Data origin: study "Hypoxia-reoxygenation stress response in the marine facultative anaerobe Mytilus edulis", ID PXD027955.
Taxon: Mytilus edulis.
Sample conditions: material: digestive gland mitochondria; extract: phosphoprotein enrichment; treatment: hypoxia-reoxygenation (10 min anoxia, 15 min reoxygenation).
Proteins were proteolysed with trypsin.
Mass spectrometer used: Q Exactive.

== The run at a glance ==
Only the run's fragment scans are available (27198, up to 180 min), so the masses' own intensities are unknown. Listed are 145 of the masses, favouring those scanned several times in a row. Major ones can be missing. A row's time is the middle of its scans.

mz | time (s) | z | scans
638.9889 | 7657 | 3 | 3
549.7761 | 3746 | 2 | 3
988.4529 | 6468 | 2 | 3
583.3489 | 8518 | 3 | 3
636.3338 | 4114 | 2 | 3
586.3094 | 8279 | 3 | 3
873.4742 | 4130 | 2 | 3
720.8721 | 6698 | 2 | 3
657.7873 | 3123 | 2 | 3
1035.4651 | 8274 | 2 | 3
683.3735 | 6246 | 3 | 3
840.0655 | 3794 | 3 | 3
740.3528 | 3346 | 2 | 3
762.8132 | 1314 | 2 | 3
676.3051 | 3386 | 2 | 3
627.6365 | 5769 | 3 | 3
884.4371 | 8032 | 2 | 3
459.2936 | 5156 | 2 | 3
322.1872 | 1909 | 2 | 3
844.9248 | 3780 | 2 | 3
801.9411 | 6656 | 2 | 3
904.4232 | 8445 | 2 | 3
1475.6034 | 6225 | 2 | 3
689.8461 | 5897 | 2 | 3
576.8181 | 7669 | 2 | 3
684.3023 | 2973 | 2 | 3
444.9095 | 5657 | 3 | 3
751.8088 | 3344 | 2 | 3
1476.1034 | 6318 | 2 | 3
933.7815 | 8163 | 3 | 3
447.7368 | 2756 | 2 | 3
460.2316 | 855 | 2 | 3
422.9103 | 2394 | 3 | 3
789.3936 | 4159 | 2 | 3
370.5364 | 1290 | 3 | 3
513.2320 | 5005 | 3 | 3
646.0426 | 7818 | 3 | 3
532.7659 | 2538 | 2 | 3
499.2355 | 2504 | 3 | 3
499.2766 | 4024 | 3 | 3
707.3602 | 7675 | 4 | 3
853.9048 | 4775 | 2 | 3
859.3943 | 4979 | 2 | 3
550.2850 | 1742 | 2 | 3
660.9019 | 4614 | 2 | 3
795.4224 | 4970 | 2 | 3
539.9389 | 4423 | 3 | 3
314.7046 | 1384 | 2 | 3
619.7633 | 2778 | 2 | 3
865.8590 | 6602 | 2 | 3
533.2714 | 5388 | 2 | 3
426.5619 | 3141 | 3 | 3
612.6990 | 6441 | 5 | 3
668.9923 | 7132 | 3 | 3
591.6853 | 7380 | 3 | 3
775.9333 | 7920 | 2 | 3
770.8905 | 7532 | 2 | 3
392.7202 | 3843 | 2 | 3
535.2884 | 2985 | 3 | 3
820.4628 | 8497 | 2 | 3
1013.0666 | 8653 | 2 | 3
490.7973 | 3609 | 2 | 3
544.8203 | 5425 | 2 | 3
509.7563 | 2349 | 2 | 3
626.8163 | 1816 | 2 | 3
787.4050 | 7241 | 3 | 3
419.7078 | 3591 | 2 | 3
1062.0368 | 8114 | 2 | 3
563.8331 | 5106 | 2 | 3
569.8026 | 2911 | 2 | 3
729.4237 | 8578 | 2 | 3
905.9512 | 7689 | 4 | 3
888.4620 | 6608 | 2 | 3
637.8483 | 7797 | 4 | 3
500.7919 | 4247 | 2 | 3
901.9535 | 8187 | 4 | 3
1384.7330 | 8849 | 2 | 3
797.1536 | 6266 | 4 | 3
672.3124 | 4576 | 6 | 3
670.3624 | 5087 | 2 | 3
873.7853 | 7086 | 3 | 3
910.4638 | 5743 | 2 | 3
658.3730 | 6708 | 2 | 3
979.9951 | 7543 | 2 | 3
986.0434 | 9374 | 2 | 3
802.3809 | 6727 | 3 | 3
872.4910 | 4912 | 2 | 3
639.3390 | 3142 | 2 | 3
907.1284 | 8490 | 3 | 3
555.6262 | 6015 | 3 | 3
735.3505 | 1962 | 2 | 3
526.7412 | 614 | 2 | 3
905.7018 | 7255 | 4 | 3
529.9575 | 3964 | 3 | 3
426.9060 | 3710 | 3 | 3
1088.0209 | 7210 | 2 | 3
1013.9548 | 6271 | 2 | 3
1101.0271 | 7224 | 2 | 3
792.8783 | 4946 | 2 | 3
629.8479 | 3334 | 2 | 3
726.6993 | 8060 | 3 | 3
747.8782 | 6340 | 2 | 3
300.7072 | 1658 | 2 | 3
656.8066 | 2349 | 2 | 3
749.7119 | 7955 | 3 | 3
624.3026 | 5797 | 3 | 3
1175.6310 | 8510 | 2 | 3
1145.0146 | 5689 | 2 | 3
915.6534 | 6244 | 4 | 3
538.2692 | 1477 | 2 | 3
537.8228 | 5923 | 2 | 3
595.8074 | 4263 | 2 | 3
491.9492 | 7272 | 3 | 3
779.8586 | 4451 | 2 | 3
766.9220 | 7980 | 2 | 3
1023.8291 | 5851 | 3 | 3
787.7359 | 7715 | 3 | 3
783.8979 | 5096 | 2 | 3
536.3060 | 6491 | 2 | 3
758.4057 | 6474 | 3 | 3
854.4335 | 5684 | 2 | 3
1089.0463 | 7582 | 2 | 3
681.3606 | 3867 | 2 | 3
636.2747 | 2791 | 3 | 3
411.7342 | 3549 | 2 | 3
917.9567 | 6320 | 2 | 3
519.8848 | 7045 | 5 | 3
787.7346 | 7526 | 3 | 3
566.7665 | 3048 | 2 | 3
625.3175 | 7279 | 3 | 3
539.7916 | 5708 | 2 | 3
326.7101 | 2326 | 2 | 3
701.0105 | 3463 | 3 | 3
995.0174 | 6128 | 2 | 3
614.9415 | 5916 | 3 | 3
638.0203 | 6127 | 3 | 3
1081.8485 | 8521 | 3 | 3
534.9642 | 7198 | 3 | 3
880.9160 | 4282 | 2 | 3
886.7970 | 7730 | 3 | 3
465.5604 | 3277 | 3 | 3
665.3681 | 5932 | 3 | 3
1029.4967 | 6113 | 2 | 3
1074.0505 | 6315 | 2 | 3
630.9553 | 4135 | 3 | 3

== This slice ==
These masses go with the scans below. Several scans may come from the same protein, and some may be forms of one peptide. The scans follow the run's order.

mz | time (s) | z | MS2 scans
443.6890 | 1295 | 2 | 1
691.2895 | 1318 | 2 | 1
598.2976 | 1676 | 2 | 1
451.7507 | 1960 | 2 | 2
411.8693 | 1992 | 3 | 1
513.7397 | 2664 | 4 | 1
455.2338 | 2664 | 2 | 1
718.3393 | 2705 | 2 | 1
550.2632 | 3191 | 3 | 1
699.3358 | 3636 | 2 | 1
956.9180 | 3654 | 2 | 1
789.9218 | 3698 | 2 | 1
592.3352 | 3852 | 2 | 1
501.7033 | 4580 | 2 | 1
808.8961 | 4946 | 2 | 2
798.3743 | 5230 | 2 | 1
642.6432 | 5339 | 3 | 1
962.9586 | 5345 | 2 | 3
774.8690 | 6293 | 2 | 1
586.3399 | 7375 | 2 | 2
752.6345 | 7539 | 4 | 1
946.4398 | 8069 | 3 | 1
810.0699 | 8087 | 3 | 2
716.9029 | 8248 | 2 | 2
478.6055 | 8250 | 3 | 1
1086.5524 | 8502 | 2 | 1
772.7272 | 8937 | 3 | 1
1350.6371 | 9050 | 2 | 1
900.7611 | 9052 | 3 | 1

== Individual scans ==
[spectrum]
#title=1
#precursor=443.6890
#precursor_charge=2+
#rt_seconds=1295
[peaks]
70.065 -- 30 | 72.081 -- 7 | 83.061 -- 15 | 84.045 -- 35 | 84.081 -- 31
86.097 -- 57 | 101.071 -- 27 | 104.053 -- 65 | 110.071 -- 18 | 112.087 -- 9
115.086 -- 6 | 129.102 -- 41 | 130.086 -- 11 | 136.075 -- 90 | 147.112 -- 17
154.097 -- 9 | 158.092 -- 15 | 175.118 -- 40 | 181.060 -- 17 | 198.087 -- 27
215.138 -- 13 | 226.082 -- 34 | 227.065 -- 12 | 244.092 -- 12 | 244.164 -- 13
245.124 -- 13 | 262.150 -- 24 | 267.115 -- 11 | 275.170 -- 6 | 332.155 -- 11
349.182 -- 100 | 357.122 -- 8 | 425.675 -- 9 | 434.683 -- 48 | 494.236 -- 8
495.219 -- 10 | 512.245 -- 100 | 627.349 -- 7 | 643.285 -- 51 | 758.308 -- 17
Peptide: QDMYSSR, 99%
Peak labels: 84.045 [immonium Q-17] | 101.071 [a1] | 104.053 [immonium M] | 112.087 [immonium R-17] | 136.075 [immonium Y] | 158.092 [y1-17] | 175.118 [y1] | 226.082 [b2-18] | 227.065 [b2-17] | 244.092 [b2] | 245.124 [y2-17] | 262.150 [y2] | 332.155 [y3-17] | 349.182 [y3] | 357.122 [b3-18] | 434.683 [prec-18^2] | 494.236 [y4-18] | 495.219 [y4-17] | 512.245 [y4] | 643.285 [y5] | 758.308 [y6]

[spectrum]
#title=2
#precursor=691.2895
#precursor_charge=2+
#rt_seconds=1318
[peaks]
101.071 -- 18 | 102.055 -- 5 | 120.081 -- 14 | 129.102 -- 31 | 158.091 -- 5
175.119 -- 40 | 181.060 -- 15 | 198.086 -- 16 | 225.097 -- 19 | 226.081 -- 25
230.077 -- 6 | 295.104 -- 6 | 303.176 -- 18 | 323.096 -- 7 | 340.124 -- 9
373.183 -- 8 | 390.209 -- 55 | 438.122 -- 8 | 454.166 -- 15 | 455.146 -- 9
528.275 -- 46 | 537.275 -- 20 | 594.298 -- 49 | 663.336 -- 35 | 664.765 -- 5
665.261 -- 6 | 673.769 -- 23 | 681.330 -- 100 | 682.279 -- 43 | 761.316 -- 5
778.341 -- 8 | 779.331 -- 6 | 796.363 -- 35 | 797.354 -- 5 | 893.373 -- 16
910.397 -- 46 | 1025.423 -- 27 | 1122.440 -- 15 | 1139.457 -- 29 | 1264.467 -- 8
Peptide: QNNDNDSGFSQR, 99%
Peak labels: 101.071 [a1] | 120.081 [immonium F] | 158.091 [y1-17] | 175.119 [y1] | 225.097 [b2-18] | 226.081 [b2-17] | 230.077 [internal ND] | 303.176 [y2] | 340.124 [b3-17] | 373.183 [y3-17] | 390.209 [y3] | 454.166 [b4-18] | 455.146 [b4-17] | 537.275 [y4] | 594.298 [y5] | 681.330 [y6] | 682.279 [prec-18^2] | 778.341 [y7-18] | 779.331 [y7-17] | 796.363 [y7] | 893.373 [y8-17] | 910.397 [y8] | 1025.423 [y9] | 1122.440 [y10-17] | 1139.457 [y10]

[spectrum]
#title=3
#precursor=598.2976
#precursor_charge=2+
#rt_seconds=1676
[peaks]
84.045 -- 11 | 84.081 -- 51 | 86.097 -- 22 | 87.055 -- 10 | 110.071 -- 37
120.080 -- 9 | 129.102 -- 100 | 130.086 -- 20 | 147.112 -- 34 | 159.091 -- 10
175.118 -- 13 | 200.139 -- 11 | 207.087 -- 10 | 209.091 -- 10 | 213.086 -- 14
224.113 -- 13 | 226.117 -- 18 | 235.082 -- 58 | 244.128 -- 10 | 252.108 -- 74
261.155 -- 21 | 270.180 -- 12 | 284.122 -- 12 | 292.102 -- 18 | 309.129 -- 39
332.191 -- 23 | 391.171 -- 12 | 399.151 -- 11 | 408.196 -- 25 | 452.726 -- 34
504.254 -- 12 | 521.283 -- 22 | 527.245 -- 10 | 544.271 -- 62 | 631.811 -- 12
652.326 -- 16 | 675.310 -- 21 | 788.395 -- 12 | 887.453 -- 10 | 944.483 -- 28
Peptide: NHGVIMPDANK, 99%
Peak labels: 84.081 [immonium K-17] | 86.097 [immonium L/I] | 87.055 [a1] | 110.071 [immonium H] | 129.102 [y1-18] | 130.086 [y1-17] | 147.112 [y1] | 213.086 [internal PD] | 224.113 [a2] | 235.082 [b2-17] | 244.128 [y2-17] | 252.108 [b2] | 261.155 [y2] | 270.180 [internal GVI] | 284.122 [internal PDA] | 292.102 [b3-17] | 309.129 [b3] | 332.191 [y3] | 391.171 [b4-17] | 408.196 [b4] | 504.254 [b5-17] | 521.283 [b5] | 527.245 [y5-17] | 544.271 [y5] | 652.326 [b6] | 675.310 [y6] | 788.395 [y7] | 944.483 [y9]

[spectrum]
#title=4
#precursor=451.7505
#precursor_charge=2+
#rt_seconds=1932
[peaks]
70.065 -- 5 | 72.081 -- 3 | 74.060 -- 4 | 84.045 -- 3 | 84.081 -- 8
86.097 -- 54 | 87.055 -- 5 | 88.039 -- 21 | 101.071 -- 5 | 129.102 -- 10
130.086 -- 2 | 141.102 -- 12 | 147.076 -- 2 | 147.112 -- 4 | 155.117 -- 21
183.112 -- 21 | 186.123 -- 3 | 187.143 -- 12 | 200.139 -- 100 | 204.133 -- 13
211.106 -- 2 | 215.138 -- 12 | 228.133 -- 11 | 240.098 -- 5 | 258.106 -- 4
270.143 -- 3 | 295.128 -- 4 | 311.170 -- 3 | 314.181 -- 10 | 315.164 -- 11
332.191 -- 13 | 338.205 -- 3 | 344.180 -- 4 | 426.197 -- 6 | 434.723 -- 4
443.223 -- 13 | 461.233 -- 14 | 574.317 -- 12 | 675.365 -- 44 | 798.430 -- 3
Peptide: NITLEQGK, 99%
Peak labels: 74.060 [immonium T] | 84.045 [immonium E-18] | 84.081 [immonium K-17] | 86.097 [immonium L/I] | 87.055 [a1] | 101.071 [immonium Q] | 129.102 [y1-18] | 130.086 [y1-17] | 147.112 [y1] | 186.123 [y2-18] | 187.143 [internal IT-28] | 200.139 [a2] | 204.133 [y2] | 211.106 [b2-17] | 215.138 [internal IT] | 228.133 [b2] | 240.098 [internal EQ-18] | 258.106 [internal EQ] | 311.170 [b3-18] | 314.181 [y3-18] | 315.164 [y3-17] | 332.191 [y3] | 344.180 [internal TLE] | 443.223 [y4-18] | 461.233 [y4] | 574.317 [y5] | 675.365 [y6]

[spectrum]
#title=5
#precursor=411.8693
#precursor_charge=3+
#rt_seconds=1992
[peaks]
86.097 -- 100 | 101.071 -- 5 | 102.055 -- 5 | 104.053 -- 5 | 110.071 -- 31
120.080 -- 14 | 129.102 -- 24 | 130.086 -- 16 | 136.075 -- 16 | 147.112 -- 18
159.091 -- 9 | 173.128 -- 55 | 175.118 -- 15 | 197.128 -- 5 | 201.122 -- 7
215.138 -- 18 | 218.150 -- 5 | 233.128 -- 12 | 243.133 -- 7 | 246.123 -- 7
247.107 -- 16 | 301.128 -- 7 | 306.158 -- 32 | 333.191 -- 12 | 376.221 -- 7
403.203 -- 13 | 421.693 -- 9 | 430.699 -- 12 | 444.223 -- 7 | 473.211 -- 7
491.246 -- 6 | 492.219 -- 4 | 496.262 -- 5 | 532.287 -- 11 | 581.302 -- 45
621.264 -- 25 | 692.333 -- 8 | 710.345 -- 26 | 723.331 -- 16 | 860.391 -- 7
Peptide: IPYHTMDASAK, 99%
Peak labels: 86.097 [immonium L/I] | 104.053 [immonium M] | 110.071 [immonium H] | 129.102 [y1-18] | 130.086 [y1-17] | 136.075 [immonium Y] | 147.112 [y1] | 201.122 [y2-17] | 218.150 [y2] | 246.123 [y5^2] | 301.128 [internal YH] | 376.221 [y4] | 421.693 [y8-18^2] | 430.699 [y8^2] | 491.246 [y5] | 723.331 [y7] | 860.391 [y8]

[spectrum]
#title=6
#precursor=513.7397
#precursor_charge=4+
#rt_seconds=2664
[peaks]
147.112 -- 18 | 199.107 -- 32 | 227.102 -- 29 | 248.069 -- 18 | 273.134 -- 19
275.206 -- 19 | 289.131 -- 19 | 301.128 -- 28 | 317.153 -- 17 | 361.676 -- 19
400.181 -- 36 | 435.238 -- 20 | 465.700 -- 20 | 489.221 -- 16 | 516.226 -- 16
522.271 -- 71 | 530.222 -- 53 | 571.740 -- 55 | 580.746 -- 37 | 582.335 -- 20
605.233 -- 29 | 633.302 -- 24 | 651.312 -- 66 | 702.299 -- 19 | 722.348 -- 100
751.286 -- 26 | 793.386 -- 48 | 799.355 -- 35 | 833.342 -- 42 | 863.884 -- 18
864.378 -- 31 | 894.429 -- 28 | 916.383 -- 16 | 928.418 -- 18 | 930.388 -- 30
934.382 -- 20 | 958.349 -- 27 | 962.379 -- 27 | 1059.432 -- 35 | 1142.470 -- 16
Peptide: VPEATRDEMETAAESC[Carbamidomethyl]KK, 99%
Peak labels: 147.112 [y1] | 275.206 [y2] | 317.153 [y5-18^2] | 361.676 [y6^2] | 435.238 [y3] | 522.271 [y4] | 633.302 [y5-18] | 651.312 [y5] | 722.348 [y6] | 793.386 [y7] | 863.884 [y15^2] | 864.378 [y15^2 13C] | 894.429 [y8] | 928.418 [y16^2]

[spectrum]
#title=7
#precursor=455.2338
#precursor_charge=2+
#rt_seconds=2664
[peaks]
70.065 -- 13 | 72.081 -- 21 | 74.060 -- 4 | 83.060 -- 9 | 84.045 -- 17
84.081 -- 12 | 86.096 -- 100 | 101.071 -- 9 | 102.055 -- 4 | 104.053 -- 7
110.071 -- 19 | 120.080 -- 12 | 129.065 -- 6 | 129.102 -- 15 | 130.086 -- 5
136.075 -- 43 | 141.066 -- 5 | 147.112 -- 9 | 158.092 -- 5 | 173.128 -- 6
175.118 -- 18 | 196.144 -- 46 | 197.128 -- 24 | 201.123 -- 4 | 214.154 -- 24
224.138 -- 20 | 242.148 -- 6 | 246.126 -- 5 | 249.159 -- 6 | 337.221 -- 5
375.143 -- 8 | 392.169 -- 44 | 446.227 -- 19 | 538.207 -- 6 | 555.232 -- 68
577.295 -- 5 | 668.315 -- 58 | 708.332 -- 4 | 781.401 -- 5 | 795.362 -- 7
Peptide: QLLYGC[Carbamidomethyl]R, 99%
Peak labels: 84.045 [immonium Q-17] | 86.096 [immonium L/I] | 101.071 [a1] | 136.075 [immonium Y] | 158.092 [y1-17] | 175.118 [y1] | 214.154 [a2] | 224.138 [b2-18] | 242.148 [b2] | 337.221 [b3-18] | 375.143 [y3-17] | 392.169 [y3] | 446.227 [prec-18^2] | 538.207 [y4-17] | 555.232 [y4] | 668.315 [y5] | 781.401 [y6]

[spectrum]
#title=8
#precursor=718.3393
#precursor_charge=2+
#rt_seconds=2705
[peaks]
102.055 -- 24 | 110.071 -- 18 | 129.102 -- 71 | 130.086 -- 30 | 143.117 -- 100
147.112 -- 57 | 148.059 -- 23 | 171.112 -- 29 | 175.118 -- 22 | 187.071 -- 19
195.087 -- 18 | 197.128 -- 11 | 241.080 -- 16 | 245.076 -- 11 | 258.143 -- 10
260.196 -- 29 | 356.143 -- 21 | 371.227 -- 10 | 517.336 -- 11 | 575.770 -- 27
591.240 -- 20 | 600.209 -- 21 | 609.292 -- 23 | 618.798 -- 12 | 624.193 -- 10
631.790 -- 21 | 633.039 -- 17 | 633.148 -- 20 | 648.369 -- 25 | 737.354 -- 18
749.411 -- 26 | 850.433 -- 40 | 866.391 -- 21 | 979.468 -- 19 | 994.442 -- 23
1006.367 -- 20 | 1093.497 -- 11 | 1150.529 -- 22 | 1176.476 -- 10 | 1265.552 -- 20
Peptide: GLDGNESDMKEIK, 99%
Peak labels: 102.055 [immonium E] | 129.102 [y1-18] | 130.086 [y1-17] | 143.117 [a2] | 147.112 [y1] | 171.112 [b2] | 258.143 [a3] | 260.196 [y2] | 371.227 [y3-18] | 517.336 [y4] | 575.770 [y10^2] | 648.369 [y5] | 850.433 [y7] | 979.468 [y8] | 1093.497 [y9] | 1150.529 [y10] | 1176.476 [b11] | 1265.552 [y11]

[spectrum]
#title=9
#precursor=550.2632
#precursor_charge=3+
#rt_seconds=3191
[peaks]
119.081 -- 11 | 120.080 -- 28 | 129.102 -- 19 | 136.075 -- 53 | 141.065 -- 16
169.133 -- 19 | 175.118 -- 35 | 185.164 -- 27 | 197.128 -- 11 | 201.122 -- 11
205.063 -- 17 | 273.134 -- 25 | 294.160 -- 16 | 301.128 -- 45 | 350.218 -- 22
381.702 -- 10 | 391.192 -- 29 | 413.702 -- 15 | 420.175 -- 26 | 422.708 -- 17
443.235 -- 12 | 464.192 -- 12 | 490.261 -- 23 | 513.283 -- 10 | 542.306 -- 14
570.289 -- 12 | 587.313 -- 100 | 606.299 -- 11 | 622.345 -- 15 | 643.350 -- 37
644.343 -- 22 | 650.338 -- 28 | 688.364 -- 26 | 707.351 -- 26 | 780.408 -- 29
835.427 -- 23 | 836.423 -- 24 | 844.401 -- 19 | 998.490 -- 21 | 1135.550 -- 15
Peptide: M[Oxidation]GTLDATVHTVM[Oxidation]ANR, 90%
Peak labels: 141.065 [b2-64] | 175.118 [y1] | 205.063 [b2] | 413.702 [y7-18^2] | 422.708 [y7^2] | 443.235 [y4-64] | 542.306 [y5-64] | 606.299 [y5] | 643.350 [y6-64] | 707.351 [y6] | 780.408 [y7-64] | 844.401 [y7]
Apparently also in the isolation window: VIHYHYFTPVSER (3+), giving 350.218 [b3] | 391.192 [y3] | 490.261 [y4] | 513.283 [b4] | 587.313 [y5] | 650.338 [b5] | 688.364 [y6] | 835.427 [y7] | 998.490 [y8] | 1135.550 [y9]

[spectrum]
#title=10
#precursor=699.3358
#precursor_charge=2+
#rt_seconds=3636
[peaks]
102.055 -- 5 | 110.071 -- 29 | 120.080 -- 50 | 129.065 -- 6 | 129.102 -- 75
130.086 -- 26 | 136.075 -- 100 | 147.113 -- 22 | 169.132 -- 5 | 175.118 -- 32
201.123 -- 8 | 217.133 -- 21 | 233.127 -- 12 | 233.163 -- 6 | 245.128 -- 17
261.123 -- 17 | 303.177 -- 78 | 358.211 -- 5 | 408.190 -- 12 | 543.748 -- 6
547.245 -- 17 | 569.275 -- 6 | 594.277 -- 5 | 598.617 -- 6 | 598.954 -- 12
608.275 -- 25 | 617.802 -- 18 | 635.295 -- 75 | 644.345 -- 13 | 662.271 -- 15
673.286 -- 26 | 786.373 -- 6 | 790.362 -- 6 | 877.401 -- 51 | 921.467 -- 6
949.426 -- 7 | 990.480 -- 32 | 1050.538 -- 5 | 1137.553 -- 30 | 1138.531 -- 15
Peptide: YPFLSKDEDQR, 99%
Peak labels: 102.055 [immonium E] | 120.080 [immonium F] | 136.075 [immonium Y] | 175.118 [y1] | 201.123 [internal LS] | 217.133 [internal PF-28] | 233.127 [a2] | 245.128 [internal PF] | 261.123 [b2] | 303.177 [y2] | 358.211 [internal PFL] | 408.190 [b3] | 547.245 [y4] | 569.275 [y9^2] | 617.802 [y10^2] | 662.271 [y5] | 790.362 [y6] | 877.401 [y7] | 990.480 [y8] | 1137.553 [y9]

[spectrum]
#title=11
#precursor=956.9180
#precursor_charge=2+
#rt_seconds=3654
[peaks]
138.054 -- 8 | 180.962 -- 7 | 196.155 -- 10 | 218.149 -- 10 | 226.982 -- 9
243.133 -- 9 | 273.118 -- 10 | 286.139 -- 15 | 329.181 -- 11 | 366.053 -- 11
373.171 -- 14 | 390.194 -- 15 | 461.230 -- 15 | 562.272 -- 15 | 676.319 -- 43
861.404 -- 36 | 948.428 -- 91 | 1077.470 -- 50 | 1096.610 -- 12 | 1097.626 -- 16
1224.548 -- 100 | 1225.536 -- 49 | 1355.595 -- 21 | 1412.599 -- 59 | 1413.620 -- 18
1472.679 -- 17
Peptide: LGDSQGMFESGQNTNEAK, 99%
Peak labels: 218.149 [y2] | 273.118 [internal SQG] | 286.139 [b3] | 329.181 [y3-18] | 373.171 [b4] | 461.230 [y4] | 562.272 [y5] | 676.319 [y6] | 861.404 [y8] | 948.428 [y9] | 1077.470 [y10] | 1224.548 [y11] | 1355.595 [y12] | 1412.599 [y13]

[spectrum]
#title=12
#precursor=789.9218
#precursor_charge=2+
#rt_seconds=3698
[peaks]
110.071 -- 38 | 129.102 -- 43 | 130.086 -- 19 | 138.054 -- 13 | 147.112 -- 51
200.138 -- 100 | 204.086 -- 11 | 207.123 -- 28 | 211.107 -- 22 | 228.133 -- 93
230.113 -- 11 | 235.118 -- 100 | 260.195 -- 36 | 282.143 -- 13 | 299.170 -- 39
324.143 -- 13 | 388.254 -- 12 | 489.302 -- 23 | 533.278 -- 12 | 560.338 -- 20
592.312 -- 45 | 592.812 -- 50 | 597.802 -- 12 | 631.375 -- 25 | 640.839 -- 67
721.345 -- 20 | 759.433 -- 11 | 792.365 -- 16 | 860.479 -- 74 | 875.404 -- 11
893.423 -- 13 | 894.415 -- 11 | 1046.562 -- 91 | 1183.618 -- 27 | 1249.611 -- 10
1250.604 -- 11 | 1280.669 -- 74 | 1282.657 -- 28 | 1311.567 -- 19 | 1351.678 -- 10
Peptide: NLAPHWTQAATQLK, 99%
Peak labels: 110.071 [immonium H] | 129.102 [y1-18] | 130.086 [y1-17] | 147.112 [y1] | 200.138 [a2] | 207.123 [internal PH-28] | 211.107 [b2-17] | 228.133 [b2] | 230.113 [internal TQ] | 235.118 [internal PH] | 260.195 [y2] | 282.143 [b3-17] | 299.170 [b3] | 324.143 [internal HW] | 388.254 [y3] | 489.302 [y4] | 533.278 [b5] | 560.338 [y5] | 592.312 [y10^2] | 592.812 [y10^2 13C] | 631.375 [y6] | 640.839 [y11^2] | 759.433 [y7] | 860.479 [y8] | 1046.562 [y9] | 1183.618 [y10] | 1280.669 [y11]

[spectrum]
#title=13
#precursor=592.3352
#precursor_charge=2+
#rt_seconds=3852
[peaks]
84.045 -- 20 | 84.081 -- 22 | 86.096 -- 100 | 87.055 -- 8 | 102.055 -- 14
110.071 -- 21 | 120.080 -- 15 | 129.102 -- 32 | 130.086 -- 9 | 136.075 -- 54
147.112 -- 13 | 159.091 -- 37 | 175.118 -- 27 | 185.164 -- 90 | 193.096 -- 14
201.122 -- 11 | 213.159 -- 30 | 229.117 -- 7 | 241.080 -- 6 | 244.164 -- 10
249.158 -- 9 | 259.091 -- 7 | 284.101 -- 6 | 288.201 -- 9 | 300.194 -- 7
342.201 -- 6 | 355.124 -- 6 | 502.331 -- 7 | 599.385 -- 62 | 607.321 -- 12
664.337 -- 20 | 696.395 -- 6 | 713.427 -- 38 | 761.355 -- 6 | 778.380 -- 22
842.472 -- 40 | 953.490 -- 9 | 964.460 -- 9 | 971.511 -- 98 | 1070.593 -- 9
Peptide: LVEENPTILR, 99%
Peak labels: 84.045 [immonium E-18] | 86.096 [immonium L/I] | 87.055 [immonium N] | 102.055 [immonium E] | 175.118 [y1] | 185.164 [a2] | 201.122 [internal VE-28] | 213.159 [b2] | 229.117 [internal VE] | 241.080 [internal EE-18] | 259.091 [internal EE] | 288.201 [y2] | 300.194 [y5^2] | 342.201 [b3] | 502.331 [y4] | 599.385 [y5] | 696.395 [y6-17] | 713.427 [y6] | 842.472 [y7] | 971.511 [y8]

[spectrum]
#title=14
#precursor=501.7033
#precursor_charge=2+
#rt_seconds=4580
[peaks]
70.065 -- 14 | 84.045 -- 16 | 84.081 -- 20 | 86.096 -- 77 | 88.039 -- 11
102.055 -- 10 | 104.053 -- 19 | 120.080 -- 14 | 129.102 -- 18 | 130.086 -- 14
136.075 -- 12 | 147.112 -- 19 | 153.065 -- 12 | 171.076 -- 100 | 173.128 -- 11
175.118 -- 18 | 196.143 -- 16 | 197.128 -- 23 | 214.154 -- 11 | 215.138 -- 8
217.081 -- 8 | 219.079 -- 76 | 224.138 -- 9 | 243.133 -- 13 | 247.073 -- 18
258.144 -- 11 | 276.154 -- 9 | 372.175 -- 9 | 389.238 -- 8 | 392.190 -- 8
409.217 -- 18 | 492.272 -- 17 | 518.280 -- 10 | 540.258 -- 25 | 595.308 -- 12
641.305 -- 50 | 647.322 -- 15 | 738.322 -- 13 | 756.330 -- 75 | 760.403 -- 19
Peptide: DMDTMSFR, 99%
Peak labels: 88.039 [a1] | 104.053 [immonium M] | 120.080 [immonium F] | 175.118 [y1] | 219.079 [a2] | 247.073 [b2] | 392.190 [y3-17] | 409.217 [y3] | 540.258 [y4] | 641.305 [y5] | 738.322 [y6-18] | 756.330 [y6]

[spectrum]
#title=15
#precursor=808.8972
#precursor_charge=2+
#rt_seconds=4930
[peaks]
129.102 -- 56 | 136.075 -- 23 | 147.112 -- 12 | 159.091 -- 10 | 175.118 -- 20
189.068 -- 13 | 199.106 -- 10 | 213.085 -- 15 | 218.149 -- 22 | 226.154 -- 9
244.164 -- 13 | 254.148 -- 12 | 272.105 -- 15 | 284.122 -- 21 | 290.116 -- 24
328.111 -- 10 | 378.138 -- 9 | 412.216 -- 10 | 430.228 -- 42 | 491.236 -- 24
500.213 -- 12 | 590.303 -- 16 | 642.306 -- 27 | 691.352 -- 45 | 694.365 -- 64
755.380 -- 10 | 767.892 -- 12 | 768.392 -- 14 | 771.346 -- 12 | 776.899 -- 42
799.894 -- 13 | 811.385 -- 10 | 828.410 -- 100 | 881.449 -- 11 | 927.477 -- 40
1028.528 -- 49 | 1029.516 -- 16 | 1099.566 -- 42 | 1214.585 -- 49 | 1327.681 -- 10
Peptide: MGTLDATVHTVMANR, 99%
Peak labels: 175.118 [y1] | 189.068 [b2] | 272.105 [b3-18] | 290.116 [b3] | 491.236 [y4] | 500.213 [b5-18] | 590.303 [y5] | 691.352 [y6] | 799.894 [prec-18^2] | 811.385 [y7-17] | 828.410 [y7] | 927.477 [y8] | 1028.528 [y9] | 1099.566 [y10] | 1214.585 [y11] | 1327.681 [y12]

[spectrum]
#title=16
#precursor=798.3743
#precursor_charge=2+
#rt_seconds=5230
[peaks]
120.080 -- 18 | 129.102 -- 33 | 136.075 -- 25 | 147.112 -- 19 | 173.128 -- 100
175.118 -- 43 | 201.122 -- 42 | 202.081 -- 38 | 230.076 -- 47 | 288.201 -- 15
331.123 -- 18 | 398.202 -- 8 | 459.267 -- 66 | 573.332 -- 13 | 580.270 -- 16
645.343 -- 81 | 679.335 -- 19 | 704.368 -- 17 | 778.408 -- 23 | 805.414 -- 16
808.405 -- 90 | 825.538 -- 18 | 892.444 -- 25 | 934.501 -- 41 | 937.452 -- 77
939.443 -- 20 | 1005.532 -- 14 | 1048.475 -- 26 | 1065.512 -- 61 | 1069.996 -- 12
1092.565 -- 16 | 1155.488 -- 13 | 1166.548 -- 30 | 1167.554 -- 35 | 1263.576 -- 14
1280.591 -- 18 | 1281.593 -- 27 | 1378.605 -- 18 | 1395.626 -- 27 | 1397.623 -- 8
Peptide: SLDNTQEYWGNIR, 99%
Peak labels: 136.075 [immonium Y] | 173.128 [a2] | 175.118 [y1] | 201.122 [b2] | 202.081 [internal DN-28] | 230.076 [internal DN] | 288.201 [y2] | 331.123 [internal DNT] | 459.267 [y4] | 645.343 [y5] | 808.405 [y6] | 937.452 [y7] | 1048.475 [y8-17] | 1065.512 [y8] | 1166.548 [y9] | 1167.554 [y9 13C] | 1263.576 [y10-17] | 1280.591 [y10] | 1281.593 [y10 13C] | 1378.605 [y11-17] | 1395.626 [y11]

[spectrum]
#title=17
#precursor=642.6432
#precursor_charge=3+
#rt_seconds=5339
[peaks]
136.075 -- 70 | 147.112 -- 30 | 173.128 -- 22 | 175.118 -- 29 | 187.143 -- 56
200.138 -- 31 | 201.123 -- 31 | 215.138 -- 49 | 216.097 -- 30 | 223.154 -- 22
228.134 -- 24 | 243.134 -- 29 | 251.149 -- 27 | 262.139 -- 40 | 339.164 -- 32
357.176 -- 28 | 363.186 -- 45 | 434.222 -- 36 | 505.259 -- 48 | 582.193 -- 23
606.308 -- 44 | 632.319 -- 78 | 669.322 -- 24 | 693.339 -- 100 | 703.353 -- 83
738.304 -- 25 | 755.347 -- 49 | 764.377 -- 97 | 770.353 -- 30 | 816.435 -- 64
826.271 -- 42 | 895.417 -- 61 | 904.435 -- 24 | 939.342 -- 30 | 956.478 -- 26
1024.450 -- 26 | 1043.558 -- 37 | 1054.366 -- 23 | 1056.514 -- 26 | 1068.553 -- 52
Peptide: TNTQLETLEMASTAATDK selected as M+1, 99%
Peak labels: 147.112 [y1] | 216.097 [b2] | 262.139 [y2] | 363.186 [y3] | 434.222 [y4] | 505.259 [y5] | 606.308 [y6] | 669.322 [b6-18] | 693.339 [y7] | 764.377 [y8] | 895.417 [y9] | 1024.450 [y10]

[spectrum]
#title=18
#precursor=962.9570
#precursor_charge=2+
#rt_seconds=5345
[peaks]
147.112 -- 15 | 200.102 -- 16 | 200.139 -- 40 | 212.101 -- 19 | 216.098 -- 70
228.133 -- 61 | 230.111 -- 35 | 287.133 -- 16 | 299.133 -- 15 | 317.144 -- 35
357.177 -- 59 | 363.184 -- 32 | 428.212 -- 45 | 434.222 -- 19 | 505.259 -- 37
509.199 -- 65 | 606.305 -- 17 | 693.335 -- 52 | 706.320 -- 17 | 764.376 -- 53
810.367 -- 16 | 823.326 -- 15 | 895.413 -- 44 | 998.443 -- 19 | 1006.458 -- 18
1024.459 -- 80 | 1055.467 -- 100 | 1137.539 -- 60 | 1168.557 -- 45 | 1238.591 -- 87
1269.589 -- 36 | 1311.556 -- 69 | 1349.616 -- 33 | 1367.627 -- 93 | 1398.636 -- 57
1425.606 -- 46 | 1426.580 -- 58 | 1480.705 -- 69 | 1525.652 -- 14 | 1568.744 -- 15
Peptide: TNTQLETLEMASTAATDK, 99%
Peak labels: 147.112 [y1] | 212.101 [internal TQ-18] | 216.098 [b2] | 230.111 [internal TQ] | 299.133 [b3-18] | 317.144 [b3] | 363.184 [y3] | 434.222 [y4] | 505.259 [y5] | 606.305 [y6] | 693.335 [y7] | 764.376 [y8] | 895.413 [y9] | 1006.458 [y10-18] | 1024.459 [y10] | 1137.539 [y11] | 1238.591 [y12] | 1349.616 [y13-18] | 1367.627 [y13] | 1480.705 [y14]
Apparently also in the isolation window: NLEAVETLGSTSTIC[Carbamidomethyl]SDK (2+), giving 228.133 [b2] | 357.177 [b3] | 428.212 [b4] | 509.199 [y4] | 810.367 [y7] | 998.443 [y9] | 1055.467 [y10] | 1269.589 [y12] | 1398.636 [y13] | 1568.744 [y15]

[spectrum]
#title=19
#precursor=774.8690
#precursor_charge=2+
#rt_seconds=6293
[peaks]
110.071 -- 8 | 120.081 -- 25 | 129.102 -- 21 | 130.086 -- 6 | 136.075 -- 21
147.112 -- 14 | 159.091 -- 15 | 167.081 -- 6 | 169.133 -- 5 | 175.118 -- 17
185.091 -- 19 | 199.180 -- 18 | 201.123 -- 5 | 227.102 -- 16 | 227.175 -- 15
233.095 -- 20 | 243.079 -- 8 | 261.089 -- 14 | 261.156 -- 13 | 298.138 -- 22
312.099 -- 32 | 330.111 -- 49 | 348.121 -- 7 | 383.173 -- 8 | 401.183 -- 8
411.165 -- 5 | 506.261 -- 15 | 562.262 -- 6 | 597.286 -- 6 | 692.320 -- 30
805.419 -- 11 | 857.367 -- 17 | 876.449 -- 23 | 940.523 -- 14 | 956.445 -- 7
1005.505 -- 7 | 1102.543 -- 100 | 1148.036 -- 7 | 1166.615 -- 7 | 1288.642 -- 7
Peptide: EMSVPEAIGEMEVK, 99%
Peak labels: 129.102 [y1-18] | 130.086 [y1-17] | 147.112 [y1] | 227.102 [internal PE] | 233.095 [a2] | 243.079 [b2-18] | 261.089 [b2] | 298.138 [internal PEA] | 330.111 [b3-18] | 348.121 [b3] | 506.261 [y4] | 597.286 [internal PEAIGE] | 692.320 [y6] | 805.419 [y7] | 876.449 [y8] | 1005.505 [y9] | 1102.543 [y10] | 1288.642 [y12]

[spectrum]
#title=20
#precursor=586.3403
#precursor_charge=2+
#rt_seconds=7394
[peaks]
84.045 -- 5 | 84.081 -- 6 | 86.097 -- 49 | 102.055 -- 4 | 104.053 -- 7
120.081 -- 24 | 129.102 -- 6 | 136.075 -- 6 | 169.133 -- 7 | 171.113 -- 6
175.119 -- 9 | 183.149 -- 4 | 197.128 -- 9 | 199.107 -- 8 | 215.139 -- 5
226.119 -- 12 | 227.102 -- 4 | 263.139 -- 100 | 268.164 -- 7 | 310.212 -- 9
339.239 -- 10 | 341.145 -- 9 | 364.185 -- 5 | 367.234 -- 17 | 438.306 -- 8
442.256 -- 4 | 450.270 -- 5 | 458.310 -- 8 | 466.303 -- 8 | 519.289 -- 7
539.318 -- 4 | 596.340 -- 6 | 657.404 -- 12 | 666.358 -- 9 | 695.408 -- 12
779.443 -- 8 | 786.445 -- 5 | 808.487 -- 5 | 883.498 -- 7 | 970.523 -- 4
Peptide: VPLGVTAGITPF, 99%
Peak labels: 86.097 [immonium L/I] | 120.081 [immonium F] | 169.133 [a2] | 171.113 [internal LG] | 197.128 [b2] | 199.107 [internal TP] | 215.139 [internal IT] | 263.139 [y2] | 268.164 [internal PLG] | 310.212 [b3] | 339.239 [a4] | 364.185 [y3] | 367.234 [b4] | 438.306 [a5] | 466.303 [b5] | 539.318 [internal PLGVTA] | 695.408 [b8] | 808.487 [b9]

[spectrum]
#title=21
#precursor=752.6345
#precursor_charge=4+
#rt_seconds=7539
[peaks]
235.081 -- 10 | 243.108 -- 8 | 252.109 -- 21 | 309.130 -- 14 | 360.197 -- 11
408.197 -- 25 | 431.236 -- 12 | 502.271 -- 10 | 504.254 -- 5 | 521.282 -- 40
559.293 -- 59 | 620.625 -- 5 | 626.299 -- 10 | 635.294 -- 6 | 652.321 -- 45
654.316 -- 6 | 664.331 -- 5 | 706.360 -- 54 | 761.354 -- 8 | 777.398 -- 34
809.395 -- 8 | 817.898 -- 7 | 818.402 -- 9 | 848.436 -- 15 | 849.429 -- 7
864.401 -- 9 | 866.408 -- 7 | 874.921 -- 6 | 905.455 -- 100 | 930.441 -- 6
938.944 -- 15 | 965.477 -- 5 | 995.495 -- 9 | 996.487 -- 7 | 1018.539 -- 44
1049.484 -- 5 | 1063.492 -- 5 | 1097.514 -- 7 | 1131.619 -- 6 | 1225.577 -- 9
Relative to scan 3, this peptide measures about 1811.93 Da heavier. Recurring here: scan 3's b2, b3, b4, b5 and b6.
Peptide: NHGVIMPDANKENTLNQLIGAAFGAAGQR, 99%
Peak labels: 235.081 [b2-17] | 243.108 [internal NQ] | 252.109 [b2] | 309.130 [b3] | 360.197 [y3] | 408.197 [b4] | 431.236 [y4] | 502.271 [y5] | 504.254 [b5-17] | 521.282 [b5] | 559.293 [y6] | 626.299 [b17^3] | 635.294 [b6-17] | 652.321 [b6] | 706.360 [y7] | 761.354 [b14^2] | 777.398 [y8] | 817.898 [b15^2] | 818.402 [b15^2 13C] | 848.436 [y9] | 864.401 [b8] | 866.408 [b16-17^2] | 874.921 [b16^2] | 905.455 [y10] | 930.441 [b17-17^2] | 938.944 [b17^2] | 995.495 [b18^2] | 1018.539 [y11] | 1049.484 [b10] | 1131.619 [y12]

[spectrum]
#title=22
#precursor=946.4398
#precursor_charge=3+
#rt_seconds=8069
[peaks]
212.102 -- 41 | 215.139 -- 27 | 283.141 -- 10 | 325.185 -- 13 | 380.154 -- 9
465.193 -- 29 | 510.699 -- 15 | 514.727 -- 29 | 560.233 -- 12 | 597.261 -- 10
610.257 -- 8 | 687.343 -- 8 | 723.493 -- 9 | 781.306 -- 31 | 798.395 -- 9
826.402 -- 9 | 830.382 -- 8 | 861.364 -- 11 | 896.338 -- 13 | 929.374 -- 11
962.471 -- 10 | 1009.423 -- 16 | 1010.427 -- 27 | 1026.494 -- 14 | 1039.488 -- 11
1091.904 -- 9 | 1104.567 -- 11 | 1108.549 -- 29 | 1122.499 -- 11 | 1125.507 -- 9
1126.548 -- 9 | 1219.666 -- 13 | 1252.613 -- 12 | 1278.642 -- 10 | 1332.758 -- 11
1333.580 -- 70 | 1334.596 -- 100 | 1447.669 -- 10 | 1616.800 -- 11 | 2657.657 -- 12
Peptide: NC[Carbamidomethyl]QESQLC[Carbamidomethyl]VVAVLPNILDC[Carbamidomethyl]QSAC[Carbamidomethyl]R selected as M+3, 70% / NC[Carbamidomethyl]QESQLC[Carbamidomethyl]VVAVLPN[Deamidated]ILDC[Carbamidomethyl]QSAC[Carbamidomethyl]R selected as M+2, 15%
The 1 Da shift has two readings: isotope or deamidation.
Peak labels, assuming the first: 325.185 [internal LPN] | 610.257 [y10-17^2] | 781.306 [y6] | 896.338 [y7] | 1009.423 [y8] | 1010.427 [y8 13C] | 1108.549 [y19^2] | 1122.499 [y9] | 1333.580 [y11] | 1616.800 [y14]

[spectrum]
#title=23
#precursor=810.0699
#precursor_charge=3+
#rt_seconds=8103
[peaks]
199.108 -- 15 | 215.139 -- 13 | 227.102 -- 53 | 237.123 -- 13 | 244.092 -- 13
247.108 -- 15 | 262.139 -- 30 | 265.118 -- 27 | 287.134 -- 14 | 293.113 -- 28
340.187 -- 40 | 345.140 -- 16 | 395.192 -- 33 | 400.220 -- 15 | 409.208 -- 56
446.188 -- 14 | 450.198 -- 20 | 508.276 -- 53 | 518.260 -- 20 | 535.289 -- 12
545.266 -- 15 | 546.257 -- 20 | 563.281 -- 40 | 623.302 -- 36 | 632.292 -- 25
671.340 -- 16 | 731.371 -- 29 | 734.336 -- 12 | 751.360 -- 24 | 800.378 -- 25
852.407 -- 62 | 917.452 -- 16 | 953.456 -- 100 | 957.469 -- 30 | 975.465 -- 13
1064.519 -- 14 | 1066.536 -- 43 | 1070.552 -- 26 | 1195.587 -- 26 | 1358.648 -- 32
Peptide: YTANLPAPEIYEITTQDVFDK, 99%
Peak labels: 199.108 [internal PE-28] | 215.139 [internal IT] | 227.102 [internal PE] | 237.123 [a2] | 244.092 [internal QD] | 247.108 [b2-18] | 262.139 [y2] | 265.118 [b2] | 287.134 [internal TAN] | 293.113 [internal YE] | 340.187 [internal PEI] | 345.140 [internal TQD] | 395.192 [internal PAPE] | 400.220 [internal TANL] | 409.208 [y3] | 446.188 [internal TTQD] | 450.198 [b4] | 508.276 [y4] | 535.289 [a5] | 545.266 [b5-18] | 546.257 [b5-17] | 563.281 [b5] | 623.302 [y5] | 632.292 [internal PEIYE] | 671.340 [internal PAPEIY] | 731.371 [b7] | 734.336 [y6-17] | 751.360 [y6] | 852.407 [y7] | 953.456 [y8] | 957.469 [b9] | 1066.536 [y9] | 1070.552 [b10] | 1195.587 [y10] | 1358.648 [y11]

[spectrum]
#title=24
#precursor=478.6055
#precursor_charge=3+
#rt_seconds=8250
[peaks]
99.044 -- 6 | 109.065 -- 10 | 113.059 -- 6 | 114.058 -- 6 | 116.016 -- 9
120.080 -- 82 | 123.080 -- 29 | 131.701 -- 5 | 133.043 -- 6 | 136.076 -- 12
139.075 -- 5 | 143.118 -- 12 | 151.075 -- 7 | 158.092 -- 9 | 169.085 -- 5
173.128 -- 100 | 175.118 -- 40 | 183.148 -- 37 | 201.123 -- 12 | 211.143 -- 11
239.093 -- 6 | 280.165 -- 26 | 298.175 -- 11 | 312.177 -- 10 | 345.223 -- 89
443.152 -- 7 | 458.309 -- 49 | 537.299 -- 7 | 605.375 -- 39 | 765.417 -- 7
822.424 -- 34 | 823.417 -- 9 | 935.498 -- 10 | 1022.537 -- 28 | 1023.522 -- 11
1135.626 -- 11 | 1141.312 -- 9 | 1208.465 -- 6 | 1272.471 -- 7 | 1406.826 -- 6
Peptide: SLPLSIGC[Carbamidomethyl]FIGLR selected as M+1, 99%
Peak labels: 120.080 [immonium F] | 133.043 [immonium C(cam)] | 158.092 [y1-17] | 173.128 [a2] | 175.118 [y1] | 183.148 [internal LP-28] | 201.123 [b2] | 211.143 [internal LP] | 280.165 [b3-18] | 298.175 [b3] | 345.223 [y3] | 458.309 [y4] | 605.375 [y5] | 765.417 [y6] | 822.424 [y7] | 935.498 [y8] | 1022.537 [y9] | 1135.626 [y10]

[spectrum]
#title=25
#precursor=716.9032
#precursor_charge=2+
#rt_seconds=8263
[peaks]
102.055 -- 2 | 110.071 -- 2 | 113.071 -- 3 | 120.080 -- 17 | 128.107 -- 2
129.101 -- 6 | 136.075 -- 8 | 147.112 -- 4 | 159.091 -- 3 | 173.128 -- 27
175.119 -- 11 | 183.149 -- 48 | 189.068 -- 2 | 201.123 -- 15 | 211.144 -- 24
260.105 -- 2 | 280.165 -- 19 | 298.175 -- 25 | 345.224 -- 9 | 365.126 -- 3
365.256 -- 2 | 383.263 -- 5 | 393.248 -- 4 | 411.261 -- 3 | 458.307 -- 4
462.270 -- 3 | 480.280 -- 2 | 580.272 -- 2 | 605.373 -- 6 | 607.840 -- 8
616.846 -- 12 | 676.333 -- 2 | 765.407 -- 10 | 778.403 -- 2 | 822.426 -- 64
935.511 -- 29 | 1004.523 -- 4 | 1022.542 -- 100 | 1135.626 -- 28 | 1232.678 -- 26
Peptide: SLPLSIGC[Carbamidomethyl]FIGLR, 99%
Peak labels: 120.080 [immonium F] | 173.128 [a2] | 175.119 [y1] | 183.149 [internal LP-28] | 201.123 [b2] | 211.144 [internal LP] | 280.165 [b3-18] | 298.175 [b3] | 345.224 [y3] | 365.126 [internal GC[Carbamidomethyl]F] | 383.263 [a4] | 393.248 [b4-18] | 411.261 [b4] | 458.307 [y4] | 480.280 [b5-18] | 605.373 [y5] | 607.840 [y11-18^2] | 616.846 [y11^2] | 765.407 [y6] | 822.426 [y7] | 935.511 [y8] | 1004.523 [y9-18] | 1022.542 [y9] | 1135.626 [y10] | 1232.678 [y11]

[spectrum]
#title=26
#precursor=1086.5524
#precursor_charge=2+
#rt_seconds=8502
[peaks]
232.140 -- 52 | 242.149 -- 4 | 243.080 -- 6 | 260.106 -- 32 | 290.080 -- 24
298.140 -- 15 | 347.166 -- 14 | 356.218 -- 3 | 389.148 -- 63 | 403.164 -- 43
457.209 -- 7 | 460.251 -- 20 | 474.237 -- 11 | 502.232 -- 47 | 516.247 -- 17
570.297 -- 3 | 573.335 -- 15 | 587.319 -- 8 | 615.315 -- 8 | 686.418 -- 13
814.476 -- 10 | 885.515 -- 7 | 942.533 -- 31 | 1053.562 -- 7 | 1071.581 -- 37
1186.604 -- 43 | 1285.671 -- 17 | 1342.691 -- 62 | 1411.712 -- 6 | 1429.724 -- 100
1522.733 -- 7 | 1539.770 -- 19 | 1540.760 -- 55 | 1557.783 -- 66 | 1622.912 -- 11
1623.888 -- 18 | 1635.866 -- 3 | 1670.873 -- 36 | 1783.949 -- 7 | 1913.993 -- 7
Peptide: no reliable match

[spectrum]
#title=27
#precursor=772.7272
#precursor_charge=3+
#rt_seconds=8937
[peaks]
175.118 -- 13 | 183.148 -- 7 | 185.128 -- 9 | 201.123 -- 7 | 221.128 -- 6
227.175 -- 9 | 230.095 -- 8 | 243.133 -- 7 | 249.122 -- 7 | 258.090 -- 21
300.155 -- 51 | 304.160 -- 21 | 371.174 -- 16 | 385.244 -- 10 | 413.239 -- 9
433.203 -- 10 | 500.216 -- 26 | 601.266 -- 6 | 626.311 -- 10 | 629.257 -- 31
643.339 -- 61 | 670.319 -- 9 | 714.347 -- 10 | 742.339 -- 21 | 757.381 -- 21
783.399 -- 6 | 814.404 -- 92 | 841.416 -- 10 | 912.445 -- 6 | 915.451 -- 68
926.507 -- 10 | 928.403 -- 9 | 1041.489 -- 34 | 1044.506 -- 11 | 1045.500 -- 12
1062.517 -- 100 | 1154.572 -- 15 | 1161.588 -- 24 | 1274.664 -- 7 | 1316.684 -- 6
Peptide: LADLPC[Carbamidomethyl]LEELVFTGNPLEER selected as M+1, 99%
Peak labels: 175.118 [y1] | 185.128 [b2] | 221.128 [internal FT-28] | 230.095 [internal PC[Carbamidomethyl]-28] | 243.133 [internal LE] | 249.122 [internal FT] | 258.090 [internal PC[Carbamidomethyl]] | 300.155 [b3] | 304.160 [y2] | 371.174 [internal LPC[Carbamidomethyl]] | 385.244 [a4] | 413.239 [b4] | 433.203 [y3] | 500.216 [internal PC[Carbamidomethyl]LE] | 626.311 [y5-17] | 629.257 [internal PC[Carbamidomethyl]LEE] | 643.339 [y5] | 670.319 [b6] | 742.339 [internal PC[Carbamidomethyl]LEEL] | 757.381 [y6] | 783.399 [b7] | 814.404 [y7] | 912.445 [b8] | 915.451 [y8] | 1041.489 [b9] | 1044.506 [y9-18] | 1045.500 [y9-17] | 1062.517 [y9] | 1154.572 [b10] | 1161.588 [y10] | 1274.664 [y11]

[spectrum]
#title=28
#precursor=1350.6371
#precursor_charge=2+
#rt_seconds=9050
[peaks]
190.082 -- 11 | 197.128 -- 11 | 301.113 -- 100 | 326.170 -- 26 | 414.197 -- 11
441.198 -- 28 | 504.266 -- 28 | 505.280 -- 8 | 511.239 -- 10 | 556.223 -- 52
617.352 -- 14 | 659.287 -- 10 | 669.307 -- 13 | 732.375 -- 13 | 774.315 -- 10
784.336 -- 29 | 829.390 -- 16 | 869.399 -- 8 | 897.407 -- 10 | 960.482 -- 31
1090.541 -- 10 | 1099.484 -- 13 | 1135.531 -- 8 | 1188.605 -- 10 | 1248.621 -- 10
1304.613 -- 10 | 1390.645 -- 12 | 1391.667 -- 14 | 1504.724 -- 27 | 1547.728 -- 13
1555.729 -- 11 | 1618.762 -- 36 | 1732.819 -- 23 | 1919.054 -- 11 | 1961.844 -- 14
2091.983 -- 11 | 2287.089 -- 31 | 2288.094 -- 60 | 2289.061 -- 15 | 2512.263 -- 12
Peptide: DGQLPVEDDIDLSDVELDDLKDEL, 90%
Peak labels: 301.113 [b3] | 326.170 [internal PVE] | 414.197 [b4] | 441.198 [internal PVED] | 504.266 [y4] | 556.223 [internal PVEDD] | 617.352 [y5] | 669.307 [internal PVEDDI] | 732.375 [y6] | 829.390 [y7-18] | 960.482 [y8] | 1135.531 [y20-17^2] | 1188.605 [y10] | 1390.645 [y12] | 1618.762 [y14] | 2287.089 [y20] | 2288.094 [y20 13C]

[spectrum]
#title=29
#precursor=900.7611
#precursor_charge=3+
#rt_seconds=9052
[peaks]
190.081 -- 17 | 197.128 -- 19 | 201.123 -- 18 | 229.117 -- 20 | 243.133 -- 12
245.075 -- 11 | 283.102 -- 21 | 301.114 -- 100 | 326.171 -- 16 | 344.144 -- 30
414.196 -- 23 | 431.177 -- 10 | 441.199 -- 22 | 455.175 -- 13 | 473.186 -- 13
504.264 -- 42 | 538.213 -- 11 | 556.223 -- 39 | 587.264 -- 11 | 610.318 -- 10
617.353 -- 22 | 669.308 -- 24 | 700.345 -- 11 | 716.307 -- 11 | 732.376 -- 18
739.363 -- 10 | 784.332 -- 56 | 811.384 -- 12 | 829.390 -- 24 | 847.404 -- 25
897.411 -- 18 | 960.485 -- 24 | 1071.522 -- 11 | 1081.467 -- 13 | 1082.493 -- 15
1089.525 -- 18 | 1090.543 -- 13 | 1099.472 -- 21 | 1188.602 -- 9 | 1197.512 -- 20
The same neutral mass as scan 28, at another charge and at about the same time. Shared peaks include scan 28's b3, b4, y4, y5, y6, y8 and y10.
Peptide: DGQLPVEDDIDLSDVELDDLKDEL, 99%
Peak labels: 197.128 [internal PV] | 201.123 [internal LS] | 229.117 [internal VE] | 243.133 [y2-18] | 245.075 [internal ED] | 283.102 [b3-18] | 301.114 [b3] | 326.171 [internal PVE] | 344.144 [internal VED] | 414.196 [b4] | 431.177 [internal DLSD] | 441.199 [internal PVED] | 473.186 [internal EDDI] | 504.264 [y4] | 556.223 [internal PVEDD] | 610.318 [b6] | 617.353 [y5] | 669.308 [internal PVEDDI] | 732.376 [y6] | 739.363 [b7] | 829.390 [y7-18] | 847.404 [y7] | 960.485 [y8] | 1071.522 [y9-18] | 1082.493 [b10] | 1089.525 [y9] | 1188.602 [y10] | 1197.512 [b11]

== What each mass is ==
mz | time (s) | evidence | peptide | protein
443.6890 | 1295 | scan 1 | QDMYSSR | OCIA domain-containing protein (A0A8S3R6L1)
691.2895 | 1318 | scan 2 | QNNDNDSGFSQR | OCIA domain-containing protein (A0A8S3R6L1)
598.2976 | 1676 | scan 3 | NHGVIMPDANK | methylmalonate-semialdehyde dehydrogenase (CoA acylating) (A0A8S3QX71)
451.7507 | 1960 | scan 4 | NITLEQGK | methylmalonate-semialdehyde dehydrogenase (CoA acylating) (A0A8S3QX71)
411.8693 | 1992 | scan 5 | IPYHTMDASAK | SLC8A (A0A8S3QRW6)
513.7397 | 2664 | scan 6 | VPEATRDEMETAAESC[Carbamidomethyl]KK | methylmalonate-semialdehyde dehydrogenase (CoA acylating) (A0A8S3QX71)
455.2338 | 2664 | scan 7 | QLLYGC[Carbamidomethyl]R | OCIA domain-containing protein (A0A8S3R6L1)
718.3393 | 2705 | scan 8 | GLDGNESDMKEIK | SLC8A (A0A8S3QRW6)
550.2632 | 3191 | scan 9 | M[Oxidation]GTLDATVHTVM[Oxidation]ANR | protein disulfide-isomerase (A0A8S3PWP0)
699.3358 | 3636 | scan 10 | YPFLSKDEDQR | Uncharacterized protein (A0A8S3USZ6)
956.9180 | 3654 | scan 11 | LGDSQGMFESGQNTNEAK | SLC8A (A0A8S3QRW6)
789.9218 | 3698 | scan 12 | NLAPHWTQAATQLK | protein disulfide-isomerase (A0A8S3PWP0)
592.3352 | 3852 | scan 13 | LVEENPTILR | TMOD (A0A8S3QS36)
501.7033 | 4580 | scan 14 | DMDTMSFR | methylmalonate-semialdehyde dehydrogenase (CoA acylating) (A0A8S3QX71)
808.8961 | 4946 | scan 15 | MGTLDATVHTVMANR | protein disulfide-isomerase (A0A8S3PWP0)
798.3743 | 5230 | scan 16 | SLDNTQEYWGNIR | SRCR domain-containing protein (A0A8S3SWP0)
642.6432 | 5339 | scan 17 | TNTQLETLEMASTAATDK selected as M+1 | TMOD (A0A8S3QS36)
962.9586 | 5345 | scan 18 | TNTQLETLEMASTAATDK | TMOD (A0A8S3QS36)
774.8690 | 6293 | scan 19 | EMSVPEAIGEMEVK | SLC8A (A0A8S3QRW6)
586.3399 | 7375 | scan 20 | VPLGVTAGITPF | methylmalonate-semialdehyde dehydrogenase (CoA acylating) (A0A8S3QX71)
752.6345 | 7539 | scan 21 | NHGVIMPDANKENTLNQLIGAAFGAAGQR | methylmalonate-semialdehyde dehydrogenase (CoA acylating) (A0A8S3QX71)
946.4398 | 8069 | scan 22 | NC[Carbamidomethyl]QESQLC[Carbamidomethyl]VVAVLPNILDC[Carbamidomethyl]QSAC[Carbamidomethyl]R selected as M+3 (uncertain) | protein disulfide-isomerase (A0A8S3PWP0)
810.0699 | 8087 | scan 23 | YTANLPAPEIYEITTQDVFDK | protein disulfide-isomerase (A0A8S3PWP0)
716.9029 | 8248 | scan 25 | SLPLSIGC[Carbamidomethyl]FIGLR | OCIA domain-containing protein (A0A8S3R6L1)
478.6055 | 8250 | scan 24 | SLPLSIGC[Carbamidomethyl]FIGLR selected as M+1 | OCIA domain-containing protein (A0A8S3R6L1)
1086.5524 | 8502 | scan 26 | unlabelled | -
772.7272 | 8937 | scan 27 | LADLPC[Carbamidomethyl]LEELVFTGNPLEER selected as M+1 | Dynein axonemal light chain 1 (A0A8S3TEB5)
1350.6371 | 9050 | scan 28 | DGQLPVEDDIDLSDVELDDLKDEL | protein disulfide-isomerase (A0A8S3PWP0)
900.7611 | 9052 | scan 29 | DGQLPVEDDIDLSDVELDDLKDEL | protein disulfide-isomerase (A0A8S3PWP0)

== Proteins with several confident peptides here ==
- Scans 1, 2, 7, 24 and 25: 4 peptides of OCIA domain-containing protein (MEDL_19225, A0A8S3R6L1). These scans cover residues 57-63, 71-83, 220-226 and 239-250 of its 290 residues.
- Scans 3, 4, 6, 14, 20 and 21: 6 peptides of methylmalonate-semialdehyde dehydrogenase (CoA acylating) (MEDL_13616, A0A8S3QX71). These scans cover residues 55-72, 106-113, 150-169 and 272-300 of its 520 residues.
- Scans 5, 8, 11 and 19: 4 peptides of SLC8A (MEDL_14092, A0A8S3QRW6). These scans cover residues 297-309, 488-505, 531-544 and 557-567 of its 587 residues.
- Scans 9, 12, 15, 22, 23, 28 and 29: 5 peptides of protein disulfide-isomerase (MEDL_3783, A0A8S3PWP0). These scans cover residues 52-65, 70-84, 126-170 and 271-294 of its 294 residues.
- Scans 13, 17 and 18: 2 peptides of TMOD (MEDL_14474, A0A8S3QS36). These scans cover residues 190-207 and 274-283 of its 316 residues.